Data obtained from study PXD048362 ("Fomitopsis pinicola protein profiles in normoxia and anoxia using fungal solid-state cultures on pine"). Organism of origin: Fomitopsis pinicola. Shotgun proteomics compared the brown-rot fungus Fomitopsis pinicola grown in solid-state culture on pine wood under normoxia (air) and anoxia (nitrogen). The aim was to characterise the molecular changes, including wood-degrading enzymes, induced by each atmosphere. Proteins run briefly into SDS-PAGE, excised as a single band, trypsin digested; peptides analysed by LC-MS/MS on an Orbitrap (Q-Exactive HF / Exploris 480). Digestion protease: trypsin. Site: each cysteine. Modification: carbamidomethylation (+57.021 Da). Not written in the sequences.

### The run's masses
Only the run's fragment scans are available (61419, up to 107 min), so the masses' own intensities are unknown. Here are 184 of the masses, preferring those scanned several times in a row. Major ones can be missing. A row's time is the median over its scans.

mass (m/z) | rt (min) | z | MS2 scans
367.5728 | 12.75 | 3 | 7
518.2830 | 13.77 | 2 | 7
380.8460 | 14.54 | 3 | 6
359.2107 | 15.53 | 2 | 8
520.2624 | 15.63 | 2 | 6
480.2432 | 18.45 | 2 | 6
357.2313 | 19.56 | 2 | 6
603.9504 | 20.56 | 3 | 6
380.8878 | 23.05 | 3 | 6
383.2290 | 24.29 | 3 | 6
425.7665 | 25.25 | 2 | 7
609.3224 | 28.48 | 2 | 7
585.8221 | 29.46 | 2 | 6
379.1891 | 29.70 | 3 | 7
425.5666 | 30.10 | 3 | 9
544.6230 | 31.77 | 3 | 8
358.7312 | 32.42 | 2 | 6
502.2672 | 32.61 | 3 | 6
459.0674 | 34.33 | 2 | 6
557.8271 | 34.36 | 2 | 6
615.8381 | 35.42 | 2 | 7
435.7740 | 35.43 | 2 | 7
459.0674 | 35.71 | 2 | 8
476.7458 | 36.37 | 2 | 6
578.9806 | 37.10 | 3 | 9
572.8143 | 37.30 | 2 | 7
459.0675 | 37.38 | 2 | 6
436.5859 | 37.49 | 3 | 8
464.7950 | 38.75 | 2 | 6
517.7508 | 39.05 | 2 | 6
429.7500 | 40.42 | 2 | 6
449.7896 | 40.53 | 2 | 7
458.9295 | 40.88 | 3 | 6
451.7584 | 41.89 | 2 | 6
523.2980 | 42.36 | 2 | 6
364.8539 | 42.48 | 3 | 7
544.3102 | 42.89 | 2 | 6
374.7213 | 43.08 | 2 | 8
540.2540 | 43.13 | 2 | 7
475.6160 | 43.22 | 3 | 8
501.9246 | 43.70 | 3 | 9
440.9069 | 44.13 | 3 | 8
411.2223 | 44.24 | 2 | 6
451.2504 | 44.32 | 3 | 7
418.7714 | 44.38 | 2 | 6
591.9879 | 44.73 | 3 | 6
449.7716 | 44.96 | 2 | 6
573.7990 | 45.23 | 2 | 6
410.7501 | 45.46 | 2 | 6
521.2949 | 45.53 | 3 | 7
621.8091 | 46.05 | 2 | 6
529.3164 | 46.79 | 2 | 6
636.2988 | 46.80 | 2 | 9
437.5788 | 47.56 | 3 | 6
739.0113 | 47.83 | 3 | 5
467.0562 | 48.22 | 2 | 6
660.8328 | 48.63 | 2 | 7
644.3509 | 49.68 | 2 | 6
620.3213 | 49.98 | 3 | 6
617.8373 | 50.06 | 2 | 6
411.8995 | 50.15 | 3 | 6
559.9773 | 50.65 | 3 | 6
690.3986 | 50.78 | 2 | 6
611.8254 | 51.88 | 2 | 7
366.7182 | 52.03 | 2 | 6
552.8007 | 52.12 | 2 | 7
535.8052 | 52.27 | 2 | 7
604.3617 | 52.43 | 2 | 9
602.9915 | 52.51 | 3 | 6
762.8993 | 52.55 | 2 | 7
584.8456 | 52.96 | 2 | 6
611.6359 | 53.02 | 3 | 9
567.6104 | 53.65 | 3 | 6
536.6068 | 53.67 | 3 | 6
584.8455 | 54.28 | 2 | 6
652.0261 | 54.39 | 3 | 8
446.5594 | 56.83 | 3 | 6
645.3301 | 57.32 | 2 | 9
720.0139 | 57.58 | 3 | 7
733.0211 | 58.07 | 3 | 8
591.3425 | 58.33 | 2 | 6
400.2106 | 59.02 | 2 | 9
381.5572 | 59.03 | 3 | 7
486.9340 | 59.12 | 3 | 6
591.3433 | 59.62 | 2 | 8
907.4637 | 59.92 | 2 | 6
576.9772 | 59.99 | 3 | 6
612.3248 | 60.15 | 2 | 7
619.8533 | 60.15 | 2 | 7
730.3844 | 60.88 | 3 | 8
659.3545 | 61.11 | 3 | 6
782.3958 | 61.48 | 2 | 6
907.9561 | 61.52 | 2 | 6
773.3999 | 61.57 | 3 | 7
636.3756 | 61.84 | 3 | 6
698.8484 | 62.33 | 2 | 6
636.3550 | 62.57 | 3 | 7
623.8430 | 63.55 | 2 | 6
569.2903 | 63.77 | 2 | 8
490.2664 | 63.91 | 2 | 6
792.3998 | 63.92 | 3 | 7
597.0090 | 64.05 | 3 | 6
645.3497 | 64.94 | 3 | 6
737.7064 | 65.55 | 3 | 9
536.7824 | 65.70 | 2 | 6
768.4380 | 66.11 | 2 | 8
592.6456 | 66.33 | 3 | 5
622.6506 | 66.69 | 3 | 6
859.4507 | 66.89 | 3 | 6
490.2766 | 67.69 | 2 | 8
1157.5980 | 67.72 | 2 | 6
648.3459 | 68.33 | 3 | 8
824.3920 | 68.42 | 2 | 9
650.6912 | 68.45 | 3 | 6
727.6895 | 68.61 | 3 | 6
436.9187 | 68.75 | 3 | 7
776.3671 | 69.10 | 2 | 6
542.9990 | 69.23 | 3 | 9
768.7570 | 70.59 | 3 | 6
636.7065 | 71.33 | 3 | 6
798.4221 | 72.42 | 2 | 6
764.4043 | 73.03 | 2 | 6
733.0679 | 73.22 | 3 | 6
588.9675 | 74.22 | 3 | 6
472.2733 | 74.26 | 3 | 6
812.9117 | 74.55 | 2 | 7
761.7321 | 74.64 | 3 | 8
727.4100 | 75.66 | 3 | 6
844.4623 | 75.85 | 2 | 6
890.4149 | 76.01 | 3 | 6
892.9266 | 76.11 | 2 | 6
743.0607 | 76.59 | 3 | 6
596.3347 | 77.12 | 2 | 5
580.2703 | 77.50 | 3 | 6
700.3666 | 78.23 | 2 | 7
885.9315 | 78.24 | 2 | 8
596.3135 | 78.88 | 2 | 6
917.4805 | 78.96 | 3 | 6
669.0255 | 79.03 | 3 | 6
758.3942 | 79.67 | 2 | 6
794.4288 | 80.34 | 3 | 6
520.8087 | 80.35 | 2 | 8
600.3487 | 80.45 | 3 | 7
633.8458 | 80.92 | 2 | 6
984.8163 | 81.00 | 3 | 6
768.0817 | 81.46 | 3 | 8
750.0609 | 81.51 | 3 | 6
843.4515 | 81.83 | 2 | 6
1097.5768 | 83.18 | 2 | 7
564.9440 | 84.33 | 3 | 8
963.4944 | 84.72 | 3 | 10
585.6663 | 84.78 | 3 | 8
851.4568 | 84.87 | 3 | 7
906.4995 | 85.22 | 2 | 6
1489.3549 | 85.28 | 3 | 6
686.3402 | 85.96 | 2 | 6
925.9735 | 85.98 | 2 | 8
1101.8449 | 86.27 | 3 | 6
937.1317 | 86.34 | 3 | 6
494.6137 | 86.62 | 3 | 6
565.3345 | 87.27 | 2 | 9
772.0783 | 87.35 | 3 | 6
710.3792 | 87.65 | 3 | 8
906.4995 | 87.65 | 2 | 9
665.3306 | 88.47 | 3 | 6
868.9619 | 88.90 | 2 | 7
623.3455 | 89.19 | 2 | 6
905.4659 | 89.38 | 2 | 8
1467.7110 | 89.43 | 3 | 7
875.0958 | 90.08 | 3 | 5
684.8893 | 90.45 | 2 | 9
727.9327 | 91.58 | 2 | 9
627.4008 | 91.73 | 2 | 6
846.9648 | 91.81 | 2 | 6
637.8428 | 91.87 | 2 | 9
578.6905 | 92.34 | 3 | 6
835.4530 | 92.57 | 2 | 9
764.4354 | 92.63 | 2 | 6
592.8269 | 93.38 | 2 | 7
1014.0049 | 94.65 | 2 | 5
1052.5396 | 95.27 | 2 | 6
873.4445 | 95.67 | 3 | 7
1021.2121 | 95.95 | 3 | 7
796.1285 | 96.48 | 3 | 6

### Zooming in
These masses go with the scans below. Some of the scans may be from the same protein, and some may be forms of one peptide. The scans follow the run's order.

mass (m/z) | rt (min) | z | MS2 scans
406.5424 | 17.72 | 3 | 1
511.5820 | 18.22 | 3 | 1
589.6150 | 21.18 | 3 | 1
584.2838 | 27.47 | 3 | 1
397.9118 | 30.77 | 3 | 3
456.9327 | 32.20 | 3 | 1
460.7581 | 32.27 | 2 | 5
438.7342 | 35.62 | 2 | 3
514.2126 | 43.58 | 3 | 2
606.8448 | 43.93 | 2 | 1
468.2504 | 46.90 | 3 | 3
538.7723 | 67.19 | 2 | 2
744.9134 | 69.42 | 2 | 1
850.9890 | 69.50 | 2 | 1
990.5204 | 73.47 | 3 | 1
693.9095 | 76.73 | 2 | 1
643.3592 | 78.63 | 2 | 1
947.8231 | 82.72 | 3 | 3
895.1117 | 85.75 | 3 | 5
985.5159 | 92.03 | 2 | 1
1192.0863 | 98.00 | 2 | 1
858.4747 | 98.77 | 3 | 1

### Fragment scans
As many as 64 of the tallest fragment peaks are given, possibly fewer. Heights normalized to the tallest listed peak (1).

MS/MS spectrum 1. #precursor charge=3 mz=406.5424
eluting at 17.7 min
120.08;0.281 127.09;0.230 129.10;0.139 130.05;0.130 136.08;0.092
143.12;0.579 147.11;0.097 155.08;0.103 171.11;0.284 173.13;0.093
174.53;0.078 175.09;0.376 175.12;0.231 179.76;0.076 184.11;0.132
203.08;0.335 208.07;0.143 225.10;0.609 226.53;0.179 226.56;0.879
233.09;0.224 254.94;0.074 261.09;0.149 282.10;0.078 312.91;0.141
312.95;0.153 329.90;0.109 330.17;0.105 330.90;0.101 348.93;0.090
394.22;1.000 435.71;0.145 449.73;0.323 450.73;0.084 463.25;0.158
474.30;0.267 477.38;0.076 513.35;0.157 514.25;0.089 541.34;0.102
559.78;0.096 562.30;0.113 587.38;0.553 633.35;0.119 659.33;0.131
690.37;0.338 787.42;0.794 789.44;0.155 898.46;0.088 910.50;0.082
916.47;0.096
Putative IDs:
1. VAMEPGAVCRK	near certain, 99%
Assignments:
147.11: y1
463.25: y3
633.35: y5
690.37: y6
787.42: y7
394.22: y7 2+
916.47: y8
559.78: y10 2+
171.11: b2
129.10: y1-H2O
898.46: y8-H2O
449.73: y8-H2O 2+
143.12: a2

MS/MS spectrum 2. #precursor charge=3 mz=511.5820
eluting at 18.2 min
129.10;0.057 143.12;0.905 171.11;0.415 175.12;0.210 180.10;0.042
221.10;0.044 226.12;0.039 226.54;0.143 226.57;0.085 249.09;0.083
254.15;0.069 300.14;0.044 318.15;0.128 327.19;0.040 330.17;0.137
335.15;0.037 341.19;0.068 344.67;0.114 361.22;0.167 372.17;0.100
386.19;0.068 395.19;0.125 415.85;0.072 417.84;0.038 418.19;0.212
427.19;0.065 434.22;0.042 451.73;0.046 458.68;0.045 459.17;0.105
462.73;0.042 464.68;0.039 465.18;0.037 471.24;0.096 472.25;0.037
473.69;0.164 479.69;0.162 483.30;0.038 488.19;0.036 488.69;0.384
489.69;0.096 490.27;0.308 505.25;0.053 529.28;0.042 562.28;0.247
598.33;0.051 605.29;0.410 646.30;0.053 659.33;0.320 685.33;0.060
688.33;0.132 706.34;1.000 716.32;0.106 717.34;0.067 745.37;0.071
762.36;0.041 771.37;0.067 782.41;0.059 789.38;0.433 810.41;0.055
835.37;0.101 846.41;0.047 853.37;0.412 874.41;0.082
Putative IDs:
1. VGDRVAM(+15.99)EPGAVCR	near certain, 99%
Assignments:
175.12: y1
335.15: y2
434.22: y3
505.25: y4
562.28: y5
659.33: y6
330.17: y6 2+
717.34: y13 2+
598.33: b6
745.37: b7
874.41: b8
685.33: y13-CH4SO 2+
810.41: b8-CH4SO
129.10: a2
846.41: a8
Further peaks fit a co-eluting peptide: GLM(+15.99)TDESVR (2+), giving b2 171.11, y3 361.22, y4 490.27, y5 605.29, y6 706.34, y7 853.37

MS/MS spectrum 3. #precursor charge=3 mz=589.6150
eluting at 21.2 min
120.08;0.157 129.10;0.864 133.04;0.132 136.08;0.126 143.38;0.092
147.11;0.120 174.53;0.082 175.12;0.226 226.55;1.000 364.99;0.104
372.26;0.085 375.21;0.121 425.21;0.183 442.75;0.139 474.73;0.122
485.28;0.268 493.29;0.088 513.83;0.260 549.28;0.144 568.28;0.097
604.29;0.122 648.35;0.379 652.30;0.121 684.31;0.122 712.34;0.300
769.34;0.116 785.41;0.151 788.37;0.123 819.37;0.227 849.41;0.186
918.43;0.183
Putative IDs:
1. KTGICGSDVHYM(+15.99)VAGR	near certain, 99%
Assignments:
175.12: y1
549.28: y5
712.34: y6
849.41: y7
425.21: y7 2+
474.73: y8 2+
604.29: y11 2+
684.31: y12 2+
769.34: y14 2+
819.37: b8
918.43: b9
485.28: y5-CH4SO
648.35: y6-CH4SO
785.41: y7-CH4SO
133.04: immonium C(cam)
136.08: immonium Y

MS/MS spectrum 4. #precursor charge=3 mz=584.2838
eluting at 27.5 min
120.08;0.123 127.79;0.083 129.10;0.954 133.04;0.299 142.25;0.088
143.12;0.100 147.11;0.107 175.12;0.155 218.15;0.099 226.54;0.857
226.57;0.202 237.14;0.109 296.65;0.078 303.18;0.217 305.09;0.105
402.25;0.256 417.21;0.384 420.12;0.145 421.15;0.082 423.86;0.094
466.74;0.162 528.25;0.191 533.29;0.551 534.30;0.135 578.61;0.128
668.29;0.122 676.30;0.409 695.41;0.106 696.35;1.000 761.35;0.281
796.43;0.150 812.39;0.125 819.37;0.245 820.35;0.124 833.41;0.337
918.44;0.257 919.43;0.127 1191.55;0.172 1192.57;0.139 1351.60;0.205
Against scan 3, the neutral mass is about 15.99 Da lighter. The peaks in common include that scan's b8, b9 and y1. Moved by the same mass, divided by the ion's charge: scan 3's y5 to 533.29, y6 to 696.35, y7 to 833.41, y7 2+ to 417.21, y8 2+ to 466.74.
Putative IDs:
1. KTGICGSDVHYMVAGR	near certain, 99%
Assignments:
175.12: y1
303.18: y3
402.25: y4
533.29: y5
696.35: y6
833.41: y7
417.21: y7 2+
466.74: y8 2+
1191.55: y11
1351.60: y12
676.30: y12 2+
761.35: y14 2+
819.37: b8
918.44: b9
528.25: b10 2+
578.61: precursor-NH3 3+
237.14: int(VH)
305.09: int(CGS)
420.12: int(CGSD)
133.04: immonium C(cam)

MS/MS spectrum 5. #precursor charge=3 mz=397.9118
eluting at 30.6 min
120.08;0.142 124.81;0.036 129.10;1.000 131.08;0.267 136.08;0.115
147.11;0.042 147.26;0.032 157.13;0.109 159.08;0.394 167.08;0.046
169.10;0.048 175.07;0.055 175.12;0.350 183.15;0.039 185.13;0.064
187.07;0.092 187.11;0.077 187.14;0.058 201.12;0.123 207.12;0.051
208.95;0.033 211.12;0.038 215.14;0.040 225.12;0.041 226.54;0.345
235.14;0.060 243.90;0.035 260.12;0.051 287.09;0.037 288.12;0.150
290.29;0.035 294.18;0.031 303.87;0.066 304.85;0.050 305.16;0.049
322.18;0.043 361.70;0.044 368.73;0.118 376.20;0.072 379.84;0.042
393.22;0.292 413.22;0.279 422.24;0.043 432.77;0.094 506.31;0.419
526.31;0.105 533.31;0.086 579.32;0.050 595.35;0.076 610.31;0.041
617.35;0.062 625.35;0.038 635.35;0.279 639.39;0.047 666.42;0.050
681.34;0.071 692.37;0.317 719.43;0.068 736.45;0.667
Putative IDs:
1. VDLKPLITHR	near certain, 99%
Assignments:
175.12: y1
413.22: y3
207.12: y3 2+
526.31: y4
639.39: y5
736.45: y6
368.73: y6 2+
432.77: y7 2+
666.42: b6
719.43: y6-NH3
187.11: a2
Further peaks fit a co-eluting peptide: TGELAFR (2+), giving b2 159.08, b3 288.12, y2 322.18, y3 393.22, y4 506.31, y5 635.35, y6 692.37

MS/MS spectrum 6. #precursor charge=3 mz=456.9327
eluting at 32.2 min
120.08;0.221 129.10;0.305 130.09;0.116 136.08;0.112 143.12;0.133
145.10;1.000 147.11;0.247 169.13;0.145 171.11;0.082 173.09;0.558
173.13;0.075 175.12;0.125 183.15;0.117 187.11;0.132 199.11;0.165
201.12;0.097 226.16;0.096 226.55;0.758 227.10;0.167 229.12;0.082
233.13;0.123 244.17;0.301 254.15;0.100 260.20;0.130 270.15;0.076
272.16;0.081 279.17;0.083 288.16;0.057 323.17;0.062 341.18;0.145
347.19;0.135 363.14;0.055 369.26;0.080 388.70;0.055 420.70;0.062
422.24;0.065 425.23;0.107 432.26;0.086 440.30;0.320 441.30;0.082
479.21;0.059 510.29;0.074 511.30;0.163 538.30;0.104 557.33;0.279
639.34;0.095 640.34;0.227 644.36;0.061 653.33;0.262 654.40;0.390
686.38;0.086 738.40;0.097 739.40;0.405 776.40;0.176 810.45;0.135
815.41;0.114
Putative IDs:
1. RVIAVDASPIAEK	near certain, 99%
Assignments:
147.11: y1
347.19: y3
557.33: y5
279.17: y5 2+
644.36: y6
369.26: b3
440.30: b4
654.40: b6
129.10: y1-H2O
130.09: y1-NH3

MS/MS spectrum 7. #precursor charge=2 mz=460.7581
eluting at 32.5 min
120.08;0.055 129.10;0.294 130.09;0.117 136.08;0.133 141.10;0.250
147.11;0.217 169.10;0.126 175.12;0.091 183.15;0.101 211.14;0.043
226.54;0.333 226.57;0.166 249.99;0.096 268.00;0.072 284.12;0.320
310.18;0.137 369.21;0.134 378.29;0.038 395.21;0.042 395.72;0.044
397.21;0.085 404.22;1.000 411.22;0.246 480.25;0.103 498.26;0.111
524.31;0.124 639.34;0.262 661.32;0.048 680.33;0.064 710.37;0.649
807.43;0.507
Putative IDs:
1. IPADITYK	near certain, 99%
Assignments:
147.11: y1
310.18: y2
411.22: y3
524.31: y4
639.34: y5
710.37: y6
807.43: y7
404.22: y7 2+
211.14: b2
397.21: b4
129.10: y1-H2O
130.09: y1-NH3
395.21: y7-H2O 2+
183.15: a2
369.21: a4
141.10: int(PA-CO)
169.10: int(PA)
284.12: int(PAD)
498.26: int(PADIT)
661.32: int(PADITY)
136.08: immonium Y

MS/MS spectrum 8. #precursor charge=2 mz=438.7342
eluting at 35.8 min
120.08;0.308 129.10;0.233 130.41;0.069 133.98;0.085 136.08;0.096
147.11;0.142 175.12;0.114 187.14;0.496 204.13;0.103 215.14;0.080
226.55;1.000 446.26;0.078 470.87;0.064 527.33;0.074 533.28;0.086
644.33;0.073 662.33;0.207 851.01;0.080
Putative IDs: no peptide assigned

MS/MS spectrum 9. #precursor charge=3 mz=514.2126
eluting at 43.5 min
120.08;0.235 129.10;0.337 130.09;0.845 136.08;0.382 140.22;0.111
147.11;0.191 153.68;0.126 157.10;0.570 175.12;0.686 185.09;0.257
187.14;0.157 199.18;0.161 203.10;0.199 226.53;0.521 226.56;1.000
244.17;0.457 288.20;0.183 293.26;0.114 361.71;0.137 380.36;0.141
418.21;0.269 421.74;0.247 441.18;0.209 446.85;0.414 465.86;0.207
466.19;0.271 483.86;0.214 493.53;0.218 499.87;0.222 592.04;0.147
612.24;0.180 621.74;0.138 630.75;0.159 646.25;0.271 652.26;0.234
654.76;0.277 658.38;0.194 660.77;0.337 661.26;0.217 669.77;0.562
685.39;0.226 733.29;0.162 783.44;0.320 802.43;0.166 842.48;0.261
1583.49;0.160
Putative IDs: unknown

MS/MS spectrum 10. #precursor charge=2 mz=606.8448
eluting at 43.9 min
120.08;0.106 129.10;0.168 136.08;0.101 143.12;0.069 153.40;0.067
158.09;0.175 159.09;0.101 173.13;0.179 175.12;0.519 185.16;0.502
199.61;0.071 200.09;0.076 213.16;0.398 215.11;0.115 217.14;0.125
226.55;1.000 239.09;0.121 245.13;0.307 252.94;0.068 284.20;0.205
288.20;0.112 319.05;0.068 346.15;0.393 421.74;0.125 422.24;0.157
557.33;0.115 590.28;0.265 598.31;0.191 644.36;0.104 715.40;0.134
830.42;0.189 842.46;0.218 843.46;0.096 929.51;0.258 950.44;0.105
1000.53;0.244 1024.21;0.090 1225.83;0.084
Relative to scan 6, this peptide measures about 156.10 Da lighter. Shared peaks include that scan's y5 and y6. Moved by the same mass: that scan's b3 to 213.16 (b2 here), b4 to 284.20 (b3 here).
Putative IDs:
1. VIAVDASPIAEK	near certain, 99%
Assignments:
557.33: y5
644.36: y6
715.40: y7
830.42: y8
1000.53: y10
213.16: b2
284.20: b3
129.10: y1-H2O
185.16: a2

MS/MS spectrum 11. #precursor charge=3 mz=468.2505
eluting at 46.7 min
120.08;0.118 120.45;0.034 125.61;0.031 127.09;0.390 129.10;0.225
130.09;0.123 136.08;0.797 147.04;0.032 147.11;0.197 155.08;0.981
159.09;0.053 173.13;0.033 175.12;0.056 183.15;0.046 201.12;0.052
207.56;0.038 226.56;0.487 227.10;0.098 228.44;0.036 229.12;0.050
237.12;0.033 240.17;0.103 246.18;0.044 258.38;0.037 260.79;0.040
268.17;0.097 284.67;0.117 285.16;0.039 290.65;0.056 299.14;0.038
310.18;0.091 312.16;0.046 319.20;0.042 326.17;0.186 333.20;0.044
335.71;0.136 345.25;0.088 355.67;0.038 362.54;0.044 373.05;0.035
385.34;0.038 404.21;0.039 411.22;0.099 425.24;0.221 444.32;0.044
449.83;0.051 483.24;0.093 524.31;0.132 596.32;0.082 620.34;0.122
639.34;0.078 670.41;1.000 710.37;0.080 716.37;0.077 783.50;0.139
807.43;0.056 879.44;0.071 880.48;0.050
Against scan 7, this peptide measures about 482.23 Da heavier. The peaks in common include that scan's y1, y2, y3, y4, y5, y6, y7 and y7 2+. Shifted by that mass: that scan's b4 to 879.44 (b7 here).
Putative IDs:
1. YYRIPADITYK	near certain, 99%
Assignments:
147.11: y1
310.18: y2
411.22: y3
524.31: y4
639.34: y5
710.37: y6
807.43: y7
404.21: y7 2+
620.34: y10 2+
483.24: b3
596.32: b4
879.44: b7
129.10: y1-H2O
130.09: y1-NH3
299.14: a2
136.08: immonium Y

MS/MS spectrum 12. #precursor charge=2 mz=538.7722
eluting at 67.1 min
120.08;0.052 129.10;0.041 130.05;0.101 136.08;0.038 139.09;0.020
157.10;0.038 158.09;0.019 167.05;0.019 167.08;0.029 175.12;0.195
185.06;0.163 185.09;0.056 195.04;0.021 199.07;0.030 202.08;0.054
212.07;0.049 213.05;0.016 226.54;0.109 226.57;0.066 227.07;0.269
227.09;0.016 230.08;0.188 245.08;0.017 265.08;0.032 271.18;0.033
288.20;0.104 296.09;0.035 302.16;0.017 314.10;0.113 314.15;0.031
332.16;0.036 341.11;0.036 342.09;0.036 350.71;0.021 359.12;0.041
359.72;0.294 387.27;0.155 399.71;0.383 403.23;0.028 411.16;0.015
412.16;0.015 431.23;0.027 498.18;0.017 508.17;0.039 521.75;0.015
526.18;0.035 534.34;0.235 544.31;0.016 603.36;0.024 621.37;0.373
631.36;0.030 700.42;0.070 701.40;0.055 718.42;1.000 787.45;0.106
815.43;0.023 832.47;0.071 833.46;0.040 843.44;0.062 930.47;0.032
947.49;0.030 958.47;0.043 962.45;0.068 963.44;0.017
Putative IDs:
1. (+42.01)-SDNPSFVLR	near certain, 99%
Assignments:
175.12: y1
288.20: y2
387.27: y3
534.34: y4
621.37: y5
718.42: y6
359.72: y6 2+
832.47: y7
947.49: y8
130.05: b1
245.08: b2
359.12: b3
158.09: y1-NH3
271.18: y2-NH3
603.36: y5-H2O
700.42: y6-H2O
701.40: y6-NH3
350.71: y6-H2O 2+
930.47: y8-NH3
227.07: b2-H2O
341.11: b3-H2O
342.09: b3-NH3
157.10: int(PS-CO)
167.08: int(PS-H2O)
185.09: int(PS)
202.08: int(DN-CO)
230.08: int(DN)
314.15: int(PSF-H2O)
332.16: int(PSF)
431.23: int(PSFV)
544.31: int(PSFVL)
120.08: immonium F

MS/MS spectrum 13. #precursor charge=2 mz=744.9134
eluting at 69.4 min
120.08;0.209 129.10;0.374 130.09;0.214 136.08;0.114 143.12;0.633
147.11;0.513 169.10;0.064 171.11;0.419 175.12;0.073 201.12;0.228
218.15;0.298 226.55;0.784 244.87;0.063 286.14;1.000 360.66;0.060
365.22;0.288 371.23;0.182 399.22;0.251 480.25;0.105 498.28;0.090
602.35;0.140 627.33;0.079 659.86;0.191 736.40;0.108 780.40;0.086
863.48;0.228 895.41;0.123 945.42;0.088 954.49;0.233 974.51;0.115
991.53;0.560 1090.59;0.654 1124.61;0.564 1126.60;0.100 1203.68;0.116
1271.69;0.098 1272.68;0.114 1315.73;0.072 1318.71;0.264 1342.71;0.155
Putative IDs:
1. AVDIVQNRLDFAK	near certain, 99%
Assignments:
147.11: y1
218.15: y2
365.22: y3
480.25: y4
863.48: y7
991.53: y8
1090.59: y9
1203.68: y10
602.35: y10 2+
1318.71: y11
659.86: y11 2+
171.11: b2
286.14: b3
399.22: b4
1124.61: b10
1271.69: b11
1342.71: b12
129.10: y1-H2O
130.09: y1-NH3
201.12: y2-NH3
974.51: y8-NH3
627.33: b11-H2O 2+
143.12: a2
371.23: a4
736.40: precursor-NH3 2+
498.28: int(VQNR)
120.08: immonium F

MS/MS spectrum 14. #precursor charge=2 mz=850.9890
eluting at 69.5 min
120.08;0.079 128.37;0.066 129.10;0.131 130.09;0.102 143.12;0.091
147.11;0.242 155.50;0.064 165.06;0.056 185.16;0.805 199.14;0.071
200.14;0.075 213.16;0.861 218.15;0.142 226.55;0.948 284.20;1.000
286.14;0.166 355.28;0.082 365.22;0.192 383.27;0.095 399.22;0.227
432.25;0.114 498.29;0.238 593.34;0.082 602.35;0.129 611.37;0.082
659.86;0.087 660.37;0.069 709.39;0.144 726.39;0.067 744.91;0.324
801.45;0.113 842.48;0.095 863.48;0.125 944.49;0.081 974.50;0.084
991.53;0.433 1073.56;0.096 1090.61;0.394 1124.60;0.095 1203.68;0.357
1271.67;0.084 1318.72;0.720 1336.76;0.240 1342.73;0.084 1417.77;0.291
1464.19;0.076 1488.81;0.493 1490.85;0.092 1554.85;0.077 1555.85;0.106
Relative to scan 13, the neutral mass is about 212.15 Da heavier. Shared peaks include that scan's y3, y7, y8, y9, y10, y10 2+, y11 and y11 2+. Moved by the same mass: scan 13's b2 to 383.27 (b4 here), b3 to 498.29 (b5 here), b4 to 611.37 (b6 here), b10 to 1336.76 (b12 here), b12 to 1554.85 (b14 here).
Putative IDs:
1. VIAVDIVQNRLDFAK	near certain, 99%
Assignments:
147.11: y1
218.15: y2
365.22: y3
593.34: y5
863.48: y7
432.25: y7 2+
991.53: y8
1090.61: y9
1203.68: y10
602.35: y10 2+
1318.72: y11
659.86: y11 2+
1417.77: y12
709.39: y12 2+
1488.81: y13
744.91: y13 2+
801.45: y14 2+
213.16: b2
284.20: b3
383.27: b4
498.29: b5
611.37: b6
1336.76: b12
1554.85: b14
129.10: y1-H2O
130.09: y1-NH3
200.14: y2-H2O
974.50: y8-NH3
1073.56: y9-NH3
660.37: b12-NH3 2+
185.16: a2
842.48: precursor-NH3 2+
286.14: int(AVD)
399.22: int(IAVD)
120.08: immonium F
1555.85: b14 13C

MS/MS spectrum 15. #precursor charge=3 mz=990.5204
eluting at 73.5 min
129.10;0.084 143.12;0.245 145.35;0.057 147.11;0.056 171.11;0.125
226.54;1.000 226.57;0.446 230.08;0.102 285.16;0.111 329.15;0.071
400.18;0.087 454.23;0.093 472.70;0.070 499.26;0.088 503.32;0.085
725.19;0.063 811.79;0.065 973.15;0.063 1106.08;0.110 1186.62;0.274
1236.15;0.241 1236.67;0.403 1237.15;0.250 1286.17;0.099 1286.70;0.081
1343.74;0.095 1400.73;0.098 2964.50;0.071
Putative IDs:
1. GINDVVYEQRPIPDISDDEVLVEVKK	very likely, 90%
Assignments:
147.11: y1
503.32: y4
1186.62: y20 2+
1236.15: y21 2+
171.11: b2
285.16: b3
400.18: b4
499.26: b5
129.10: y1-H2O
143.12: a2
329.15: int(NDV)

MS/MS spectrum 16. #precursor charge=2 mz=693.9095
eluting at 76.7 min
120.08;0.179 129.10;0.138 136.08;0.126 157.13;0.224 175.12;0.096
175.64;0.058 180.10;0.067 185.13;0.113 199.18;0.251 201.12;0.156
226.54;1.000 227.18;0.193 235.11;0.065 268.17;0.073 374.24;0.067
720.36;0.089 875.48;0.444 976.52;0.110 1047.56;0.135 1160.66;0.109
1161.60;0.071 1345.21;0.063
Putative IDs: not identified

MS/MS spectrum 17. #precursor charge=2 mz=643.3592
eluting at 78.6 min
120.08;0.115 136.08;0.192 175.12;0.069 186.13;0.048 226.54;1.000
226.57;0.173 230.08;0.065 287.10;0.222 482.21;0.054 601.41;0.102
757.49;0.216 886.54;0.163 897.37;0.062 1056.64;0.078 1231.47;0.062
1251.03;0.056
Putative IDs:
1. DNGLEGVVTIIR	near certain, 99%
Assignments:
175.12: y1
601.41: y5
757.49: y7
886.54: y8
1056.64: y10
230.08: b2
287.10: b3

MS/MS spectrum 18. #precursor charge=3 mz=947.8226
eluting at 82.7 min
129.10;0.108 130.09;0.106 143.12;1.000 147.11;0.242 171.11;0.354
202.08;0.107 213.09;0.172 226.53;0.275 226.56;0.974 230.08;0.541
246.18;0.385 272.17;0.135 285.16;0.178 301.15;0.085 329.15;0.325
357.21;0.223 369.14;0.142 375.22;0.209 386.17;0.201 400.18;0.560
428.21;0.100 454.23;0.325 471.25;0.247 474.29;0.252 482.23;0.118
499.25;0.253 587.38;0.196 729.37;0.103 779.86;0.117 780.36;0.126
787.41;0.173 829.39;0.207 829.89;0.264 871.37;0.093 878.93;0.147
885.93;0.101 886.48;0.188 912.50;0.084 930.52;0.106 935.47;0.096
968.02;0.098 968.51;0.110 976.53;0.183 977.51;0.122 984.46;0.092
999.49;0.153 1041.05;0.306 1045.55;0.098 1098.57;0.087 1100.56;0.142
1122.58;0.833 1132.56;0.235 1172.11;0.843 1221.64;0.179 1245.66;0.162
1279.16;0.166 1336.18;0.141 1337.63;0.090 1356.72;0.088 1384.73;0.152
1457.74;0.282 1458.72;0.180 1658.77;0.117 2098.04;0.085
Relative to scan 15, the neutral mass is about 128.09 Da lighter. The peaks in common include that scan's b2, b3, b4, b5 and y1. Moved by the same mass, divided by the ion's charge: that scan's y4 to 375.22 (y3 here), y20 2+ to 1122.58 (y19 2+ here), y21 2+ to 1172.11 (y20 2+ here).
Putative IDs:
1. GINDVVYEQRPIPDISDDEVLVEVK	near certain, 99%
Assignments:
147.11: y1
246.18: y2
375.22: y3
474.29: y4
587.38: y5
930.52: y8
1045.55: y9
1132.56: y10
1245.66: y11
1457.74: y13
729.37: y13 2+
912.50: y16 2+
976.53: y17 2+
1041.05: y18 2+
1122.58: y19 2+
1172.11: y20 2+
1221.64: y21 2+
1279.16: y22 2+
1336.18: y23 2+
171.11: b2
285.16: b3
400.18: b4
499.25: b5
1384.73: b12
129.10: y1-H2O
130.09: y1-NH3
357.21: y3-H2O
968.02: y17-NH3 2+
482.23: b5-NH3
143.12: a2
471.25: a5
1356.72: a12
202.08: int(ND-CO)
213.09: int(PD)
230.08: int(ND)
329.15: int(NDV)
428.21: int(NDVV)

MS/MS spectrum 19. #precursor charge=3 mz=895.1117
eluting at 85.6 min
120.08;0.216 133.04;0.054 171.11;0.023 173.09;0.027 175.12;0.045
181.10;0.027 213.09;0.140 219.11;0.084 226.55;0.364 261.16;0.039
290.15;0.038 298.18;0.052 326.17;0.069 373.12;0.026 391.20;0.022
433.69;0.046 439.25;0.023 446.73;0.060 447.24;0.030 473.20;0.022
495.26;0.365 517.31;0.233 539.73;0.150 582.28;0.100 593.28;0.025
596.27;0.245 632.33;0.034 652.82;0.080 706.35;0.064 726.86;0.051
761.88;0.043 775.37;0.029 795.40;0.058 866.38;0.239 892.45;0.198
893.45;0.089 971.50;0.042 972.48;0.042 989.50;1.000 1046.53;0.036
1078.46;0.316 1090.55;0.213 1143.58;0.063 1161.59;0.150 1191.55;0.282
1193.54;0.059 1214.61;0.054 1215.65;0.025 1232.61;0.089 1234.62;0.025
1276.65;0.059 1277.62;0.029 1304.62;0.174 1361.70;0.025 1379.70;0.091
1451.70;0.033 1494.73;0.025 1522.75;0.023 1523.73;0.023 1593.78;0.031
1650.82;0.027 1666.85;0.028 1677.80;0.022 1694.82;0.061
Putative IDs:
1. SGRYELCPDIIFAATPPYDGTLAR	near certain, 99%
Assignments:
175.12: y1
517.31: y5
632.33: y6
795.40: y7
892.45: y8
446.73: y8 2+
989.50: y9
495.26: y9 2+
1090.55: y10
1161.59: y11
1232.61: y12
1379.70: y13
593.28: b5
706.35: b6
866.38: b7
433.69: b7 2+
1078.46: b9
539.73: b9 2+
1191.55: b10
596.27: b10 2+
1304.62: b11
652.82: b11 2+
1451.70: b12
1522.75: b13
761.88: b13 2+
1593.78: b14
1694.82: b15
971.50: y9-H2O
972.48: y9-NH3
1143.58: y11-H2O
1214.61: y12-H2O
1361.70: y13-H2O
1677.80: b15-NH3
1494.73: a13
173.09: int(AT)
213.09: int(PD)
219.11: int(FA)
261.16: int(IF)
290.15: int(FAA)
326.17: int(PDI)
373.12: int(CPD)
391.20: int(FAAT)
439.25: int(PDII)
473.20: int(PPYD)
120.08: immonium F
133.04: immonium C(cam)

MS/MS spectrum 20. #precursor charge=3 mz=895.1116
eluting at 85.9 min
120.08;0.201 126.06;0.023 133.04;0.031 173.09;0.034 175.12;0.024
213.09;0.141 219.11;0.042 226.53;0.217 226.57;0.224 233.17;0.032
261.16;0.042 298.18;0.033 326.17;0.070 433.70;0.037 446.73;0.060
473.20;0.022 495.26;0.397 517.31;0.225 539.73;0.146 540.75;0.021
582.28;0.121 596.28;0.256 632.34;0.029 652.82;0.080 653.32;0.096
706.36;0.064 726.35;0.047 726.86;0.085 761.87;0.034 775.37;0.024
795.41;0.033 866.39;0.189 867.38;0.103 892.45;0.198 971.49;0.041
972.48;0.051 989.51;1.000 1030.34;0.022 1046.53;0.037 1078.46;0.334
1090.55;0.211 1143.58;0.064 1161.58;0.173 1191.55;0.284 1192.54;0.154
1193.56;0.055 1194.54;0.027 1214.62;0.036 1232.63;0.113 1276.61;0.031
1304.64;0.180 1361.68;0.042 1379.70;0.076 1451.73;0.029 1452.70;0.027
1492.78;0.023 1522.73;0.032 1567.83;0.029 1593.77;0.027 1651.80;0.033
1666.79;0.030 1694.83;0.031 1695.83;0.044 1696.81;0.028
Same precursor as scan 19 and at about the same time. Recurring here: scan 19's y8, y8 2+, y9, y9 2+, y10, y11, y12 and y13.
Putative IDs:
1. SGRYELCPDIIFAATPPYDGTLAR	near certain, 99%
Assignments:
175.12: y1
517.31: y5
632.34: y6
795.41: y7
892.45: y8
446.73: y8 2+
989.51: y9
495.26: y9 2+
1090.55: y10
1161.58: y11
1232.63: y12
1379.70: y13
1492.78: y14
706.36: b6
866.39: b7
433.70: b7 2+
1078.46: b9
539.73: b9 2+
1191.55: b10
596.28: b10 2+
1304.64: b11
652.82: b11 2+
726.35: b12 2+
1522.73: b13
761.87: b13 2+
1593.77: b14
1694.83: b15
971.49: y9-H2O
972.48: y9-NH3
1143.58: y11-H2O
1214.62: y12-H2O
1361.68: y13-H2O
173.09: int(AT)
213.09: int(PD)
219.11: int(FA)
233.17: int(IF-CO)
261.16: int(IF)
326.17: int(PDI)
473.20: int(PPYD)
120.08: immonium F
133.04: immonium C(cam)
653.32: b11 2+ 13C
1695.83: b15 13C

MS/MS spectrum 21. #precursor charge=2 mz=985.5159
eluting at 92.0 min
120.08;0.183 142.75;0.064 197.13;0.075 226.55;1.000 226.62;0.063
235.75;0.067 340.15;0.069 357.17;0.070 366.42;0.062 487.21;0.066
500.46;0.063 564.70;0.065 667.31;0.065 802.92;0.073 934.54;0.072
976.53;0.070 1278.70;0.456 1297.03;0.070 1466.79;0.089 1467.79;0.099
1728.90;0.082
Putative IDs:
1. QLDFSTPFTLTTTTLQR	very likely, 90%
Assignments:
1278.70: y11
1466.79: y13
1728.90: y15
357.17: b3
340.15: b3-NH3
487.21: b4-NH3
120.08: immonium F
1467.79: y13 13C

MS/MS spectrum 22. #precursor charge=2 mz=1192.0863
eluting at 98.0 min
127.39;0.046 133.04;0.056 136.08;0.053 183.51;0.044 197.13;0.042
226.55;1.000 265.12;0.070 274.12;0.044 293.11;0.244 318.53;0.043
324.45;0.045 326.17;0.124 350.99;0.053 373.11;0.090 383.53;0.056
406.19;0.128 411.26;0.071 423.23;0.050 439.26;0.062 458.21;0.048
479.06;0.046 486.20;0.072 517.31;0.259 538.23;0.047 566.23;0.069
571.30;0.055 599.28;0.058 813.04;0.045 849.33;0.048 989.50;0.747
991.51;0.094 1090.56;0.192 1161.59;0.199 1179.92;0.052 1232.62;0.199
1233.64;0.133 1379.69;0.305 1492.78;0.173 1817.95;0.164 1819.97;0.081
Against scan 20, the neutral mass is about 300.15 Da lighter. Recurring here: that scan's y5, y9, y10, y11, y12, y13 and y14. Moved by the same mass: that scan's b6 to 406.19 (b3 here), b7 to 566.23 (b4 here).
Putative IDs:
1. YELCPDIIFAATPPYDGTLAR	near certain, 99%
Assignments:
517.31: y5
989.50: y9
1090.56: y10
1161.59: y11
1232.62: y12
1379.69: y13
1492.78: y14
1817.95: y17
293.11: b2
406.19: b3
566.23: b4
265.12: a2
274.12: int(LC)
326.17: int(PDI)
373.11: int(CPD)
486.20: int(LCPD)
133.04: immonium C(cam)
136.08: immonium Y

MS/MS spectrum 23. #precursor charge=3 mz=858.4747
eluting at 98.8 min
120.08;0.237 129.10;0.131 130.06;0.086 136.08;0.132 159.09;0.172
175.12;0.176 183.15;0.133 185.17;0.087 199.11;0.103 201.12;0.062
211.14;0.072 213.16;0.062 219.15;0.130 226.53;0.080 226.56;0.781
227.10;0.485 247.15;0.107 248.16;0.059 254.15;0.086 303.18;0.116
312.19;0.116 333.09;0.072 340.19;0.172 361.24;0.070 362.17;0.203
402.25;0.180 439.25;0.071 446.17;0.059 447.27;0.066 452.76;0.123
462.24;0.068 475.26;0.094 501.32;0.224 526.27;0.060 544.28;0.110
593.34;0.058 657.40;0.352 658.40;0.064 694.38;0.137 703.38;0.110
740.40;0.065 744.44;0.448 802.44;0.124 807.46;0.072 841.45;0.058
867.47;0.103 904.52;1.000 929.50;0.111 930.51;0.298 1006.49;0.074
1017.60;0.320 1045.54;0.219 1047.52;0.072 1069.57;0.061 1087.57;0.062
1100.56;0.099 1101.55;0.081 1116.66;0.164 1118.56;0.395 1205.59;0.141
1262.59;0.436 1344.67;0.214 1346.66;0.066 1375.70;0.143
Putative IDs:
1. IGGTFVQVGMGAPEIVLPITTMLTK	near certain, 99%
Assignments:
248.16: y2
361.24: y3
593.34: y5
694.38: y6
807.46: y7
904.52: y8
452.76: y8 2+
1017.60: y9
1116.66: y10
703.38: b7
802.44: b8
1047.52: b11
1118.56: b12
1344.67: b14
129.10: y1-H2O
475.26: y4-NH3
841.45: b9-H2O
1100.56: b12-H2O
1101.55: b12-NH3
312.19: int(PIT)
340.19: int(PEI)
439.25: int(PEIV)
544.28: int(PITTM)
120.08: immonium F

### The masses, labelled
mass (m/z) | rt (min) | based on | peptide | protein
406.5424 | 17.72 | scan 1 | VAMEPGAVCRK | Enoyl reductase (ER) domain-containing protein (S8FR83)
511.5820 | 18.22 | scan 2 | VGDRVAM(+15.99)EPGAVCR | Enoyl reductase (ER) domain-containing protein (S8FR83)
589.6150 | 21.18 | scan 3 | KTGICGSDVHYM(+15.99)VAGR | Enoyl reductase (ER) domain-containing protein (S8FR83)
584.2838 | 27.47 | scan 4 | KTGICGSDVHYMVAGR | Enoyl reductase (ER) domain-containing protein (S8FR83)
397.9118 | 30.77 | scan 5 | VDLKPLITHR | Enoyl reductase (ER) domain-containing protein (S8FR83)
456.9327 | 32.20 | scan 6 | RVIAVDASPIAEK | type I protein arginine methyltransferase (S8FFP8)
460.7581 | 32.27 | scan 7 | IPADITYK | Enoyl reductase (ER) domain-containing protein (S8FR83)
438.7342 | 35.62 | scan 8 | unlabelled | -
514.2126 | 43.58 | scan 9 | unlabelled | -
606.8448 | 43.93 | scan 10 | VIAVDASPIAEK | type I protein arginine methyltransferase (S8FFP8)
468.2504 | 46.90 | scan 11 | YYRIPADITYK | Enoyl reductase (ER) domain-containing protein (S8FR83)
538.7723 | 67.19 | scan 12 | (+42.01)-SDNPSFVLR | Enoyl reductase (ER) domain-containing protein (S8FR83)
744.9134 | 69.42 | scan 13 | AVDIVQNRLDFAK | Enoyl reductase (ER) domain-containing protein (S8FR83)
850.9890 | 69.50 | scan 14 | VIAVDIVQNRLDFAK | Enoyl reductase (ER) domain-containing protein (S8FR83)
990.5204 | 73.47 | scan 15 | GINDVVYEQRPIPDISDDEVLVEVKK | Enoyl reductase (ER) domain-containing protein (S8FR83)
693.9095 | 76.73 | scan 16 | unlabelled | -
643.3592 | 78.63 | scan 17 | DNGLEGVVTIIR | type I protein arginine methyltransferase (S8FFP8)
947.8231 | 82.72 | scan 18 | GINDVVYEQRPIPDISDDEVLVEVK | Enoyl reductase (ER) domain-containing protein (S8FR83)
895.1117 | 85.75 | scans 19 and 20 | SGRYELCPDIIFAATPPYDGTLAR | Enoyl reductase (ER) domain-containing protein (S8FR83)
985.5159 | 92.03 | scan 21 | QLDFSTPFTLTTTTLQR | type I protein arginine methyltransferase (S8FFP8)
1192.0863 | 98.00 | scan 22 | YELCPDIIFAATPPYDGTLAR | Enoyl reductase (ER) domain-containing protein (S8FR83)
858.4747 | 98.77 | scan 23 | IGGTFVQVGMGAPEIVLPITTMLTK | Enoyl reductase (ER) domain-containing protein (S8FR83)

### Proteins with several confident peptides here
- Scans 1, 2, 3, 4, 5, 7, 11, 12, 13, 14, 15, 18, 19, 20, 22 and 23: 14 peptides of Enoyl reductase (ER) domain-containing protein (FOMPIDRAFT_1022297, S8FR83, Fomitopsis schrenkii). These scans cover residues 2-51, 83-97, 103-137, 196-210, 276-300 and 327-336 of its 375 residues.
- Scans 6, 10, 17 and 21: 4 peptides of type I protein arginine methyltransferase (FOMPIDRAFT_1023851, S8FFP8, Fomitopsis schrenkii). These scans cover residues 278-290, 297-308 and 432-448 of its 596 residues.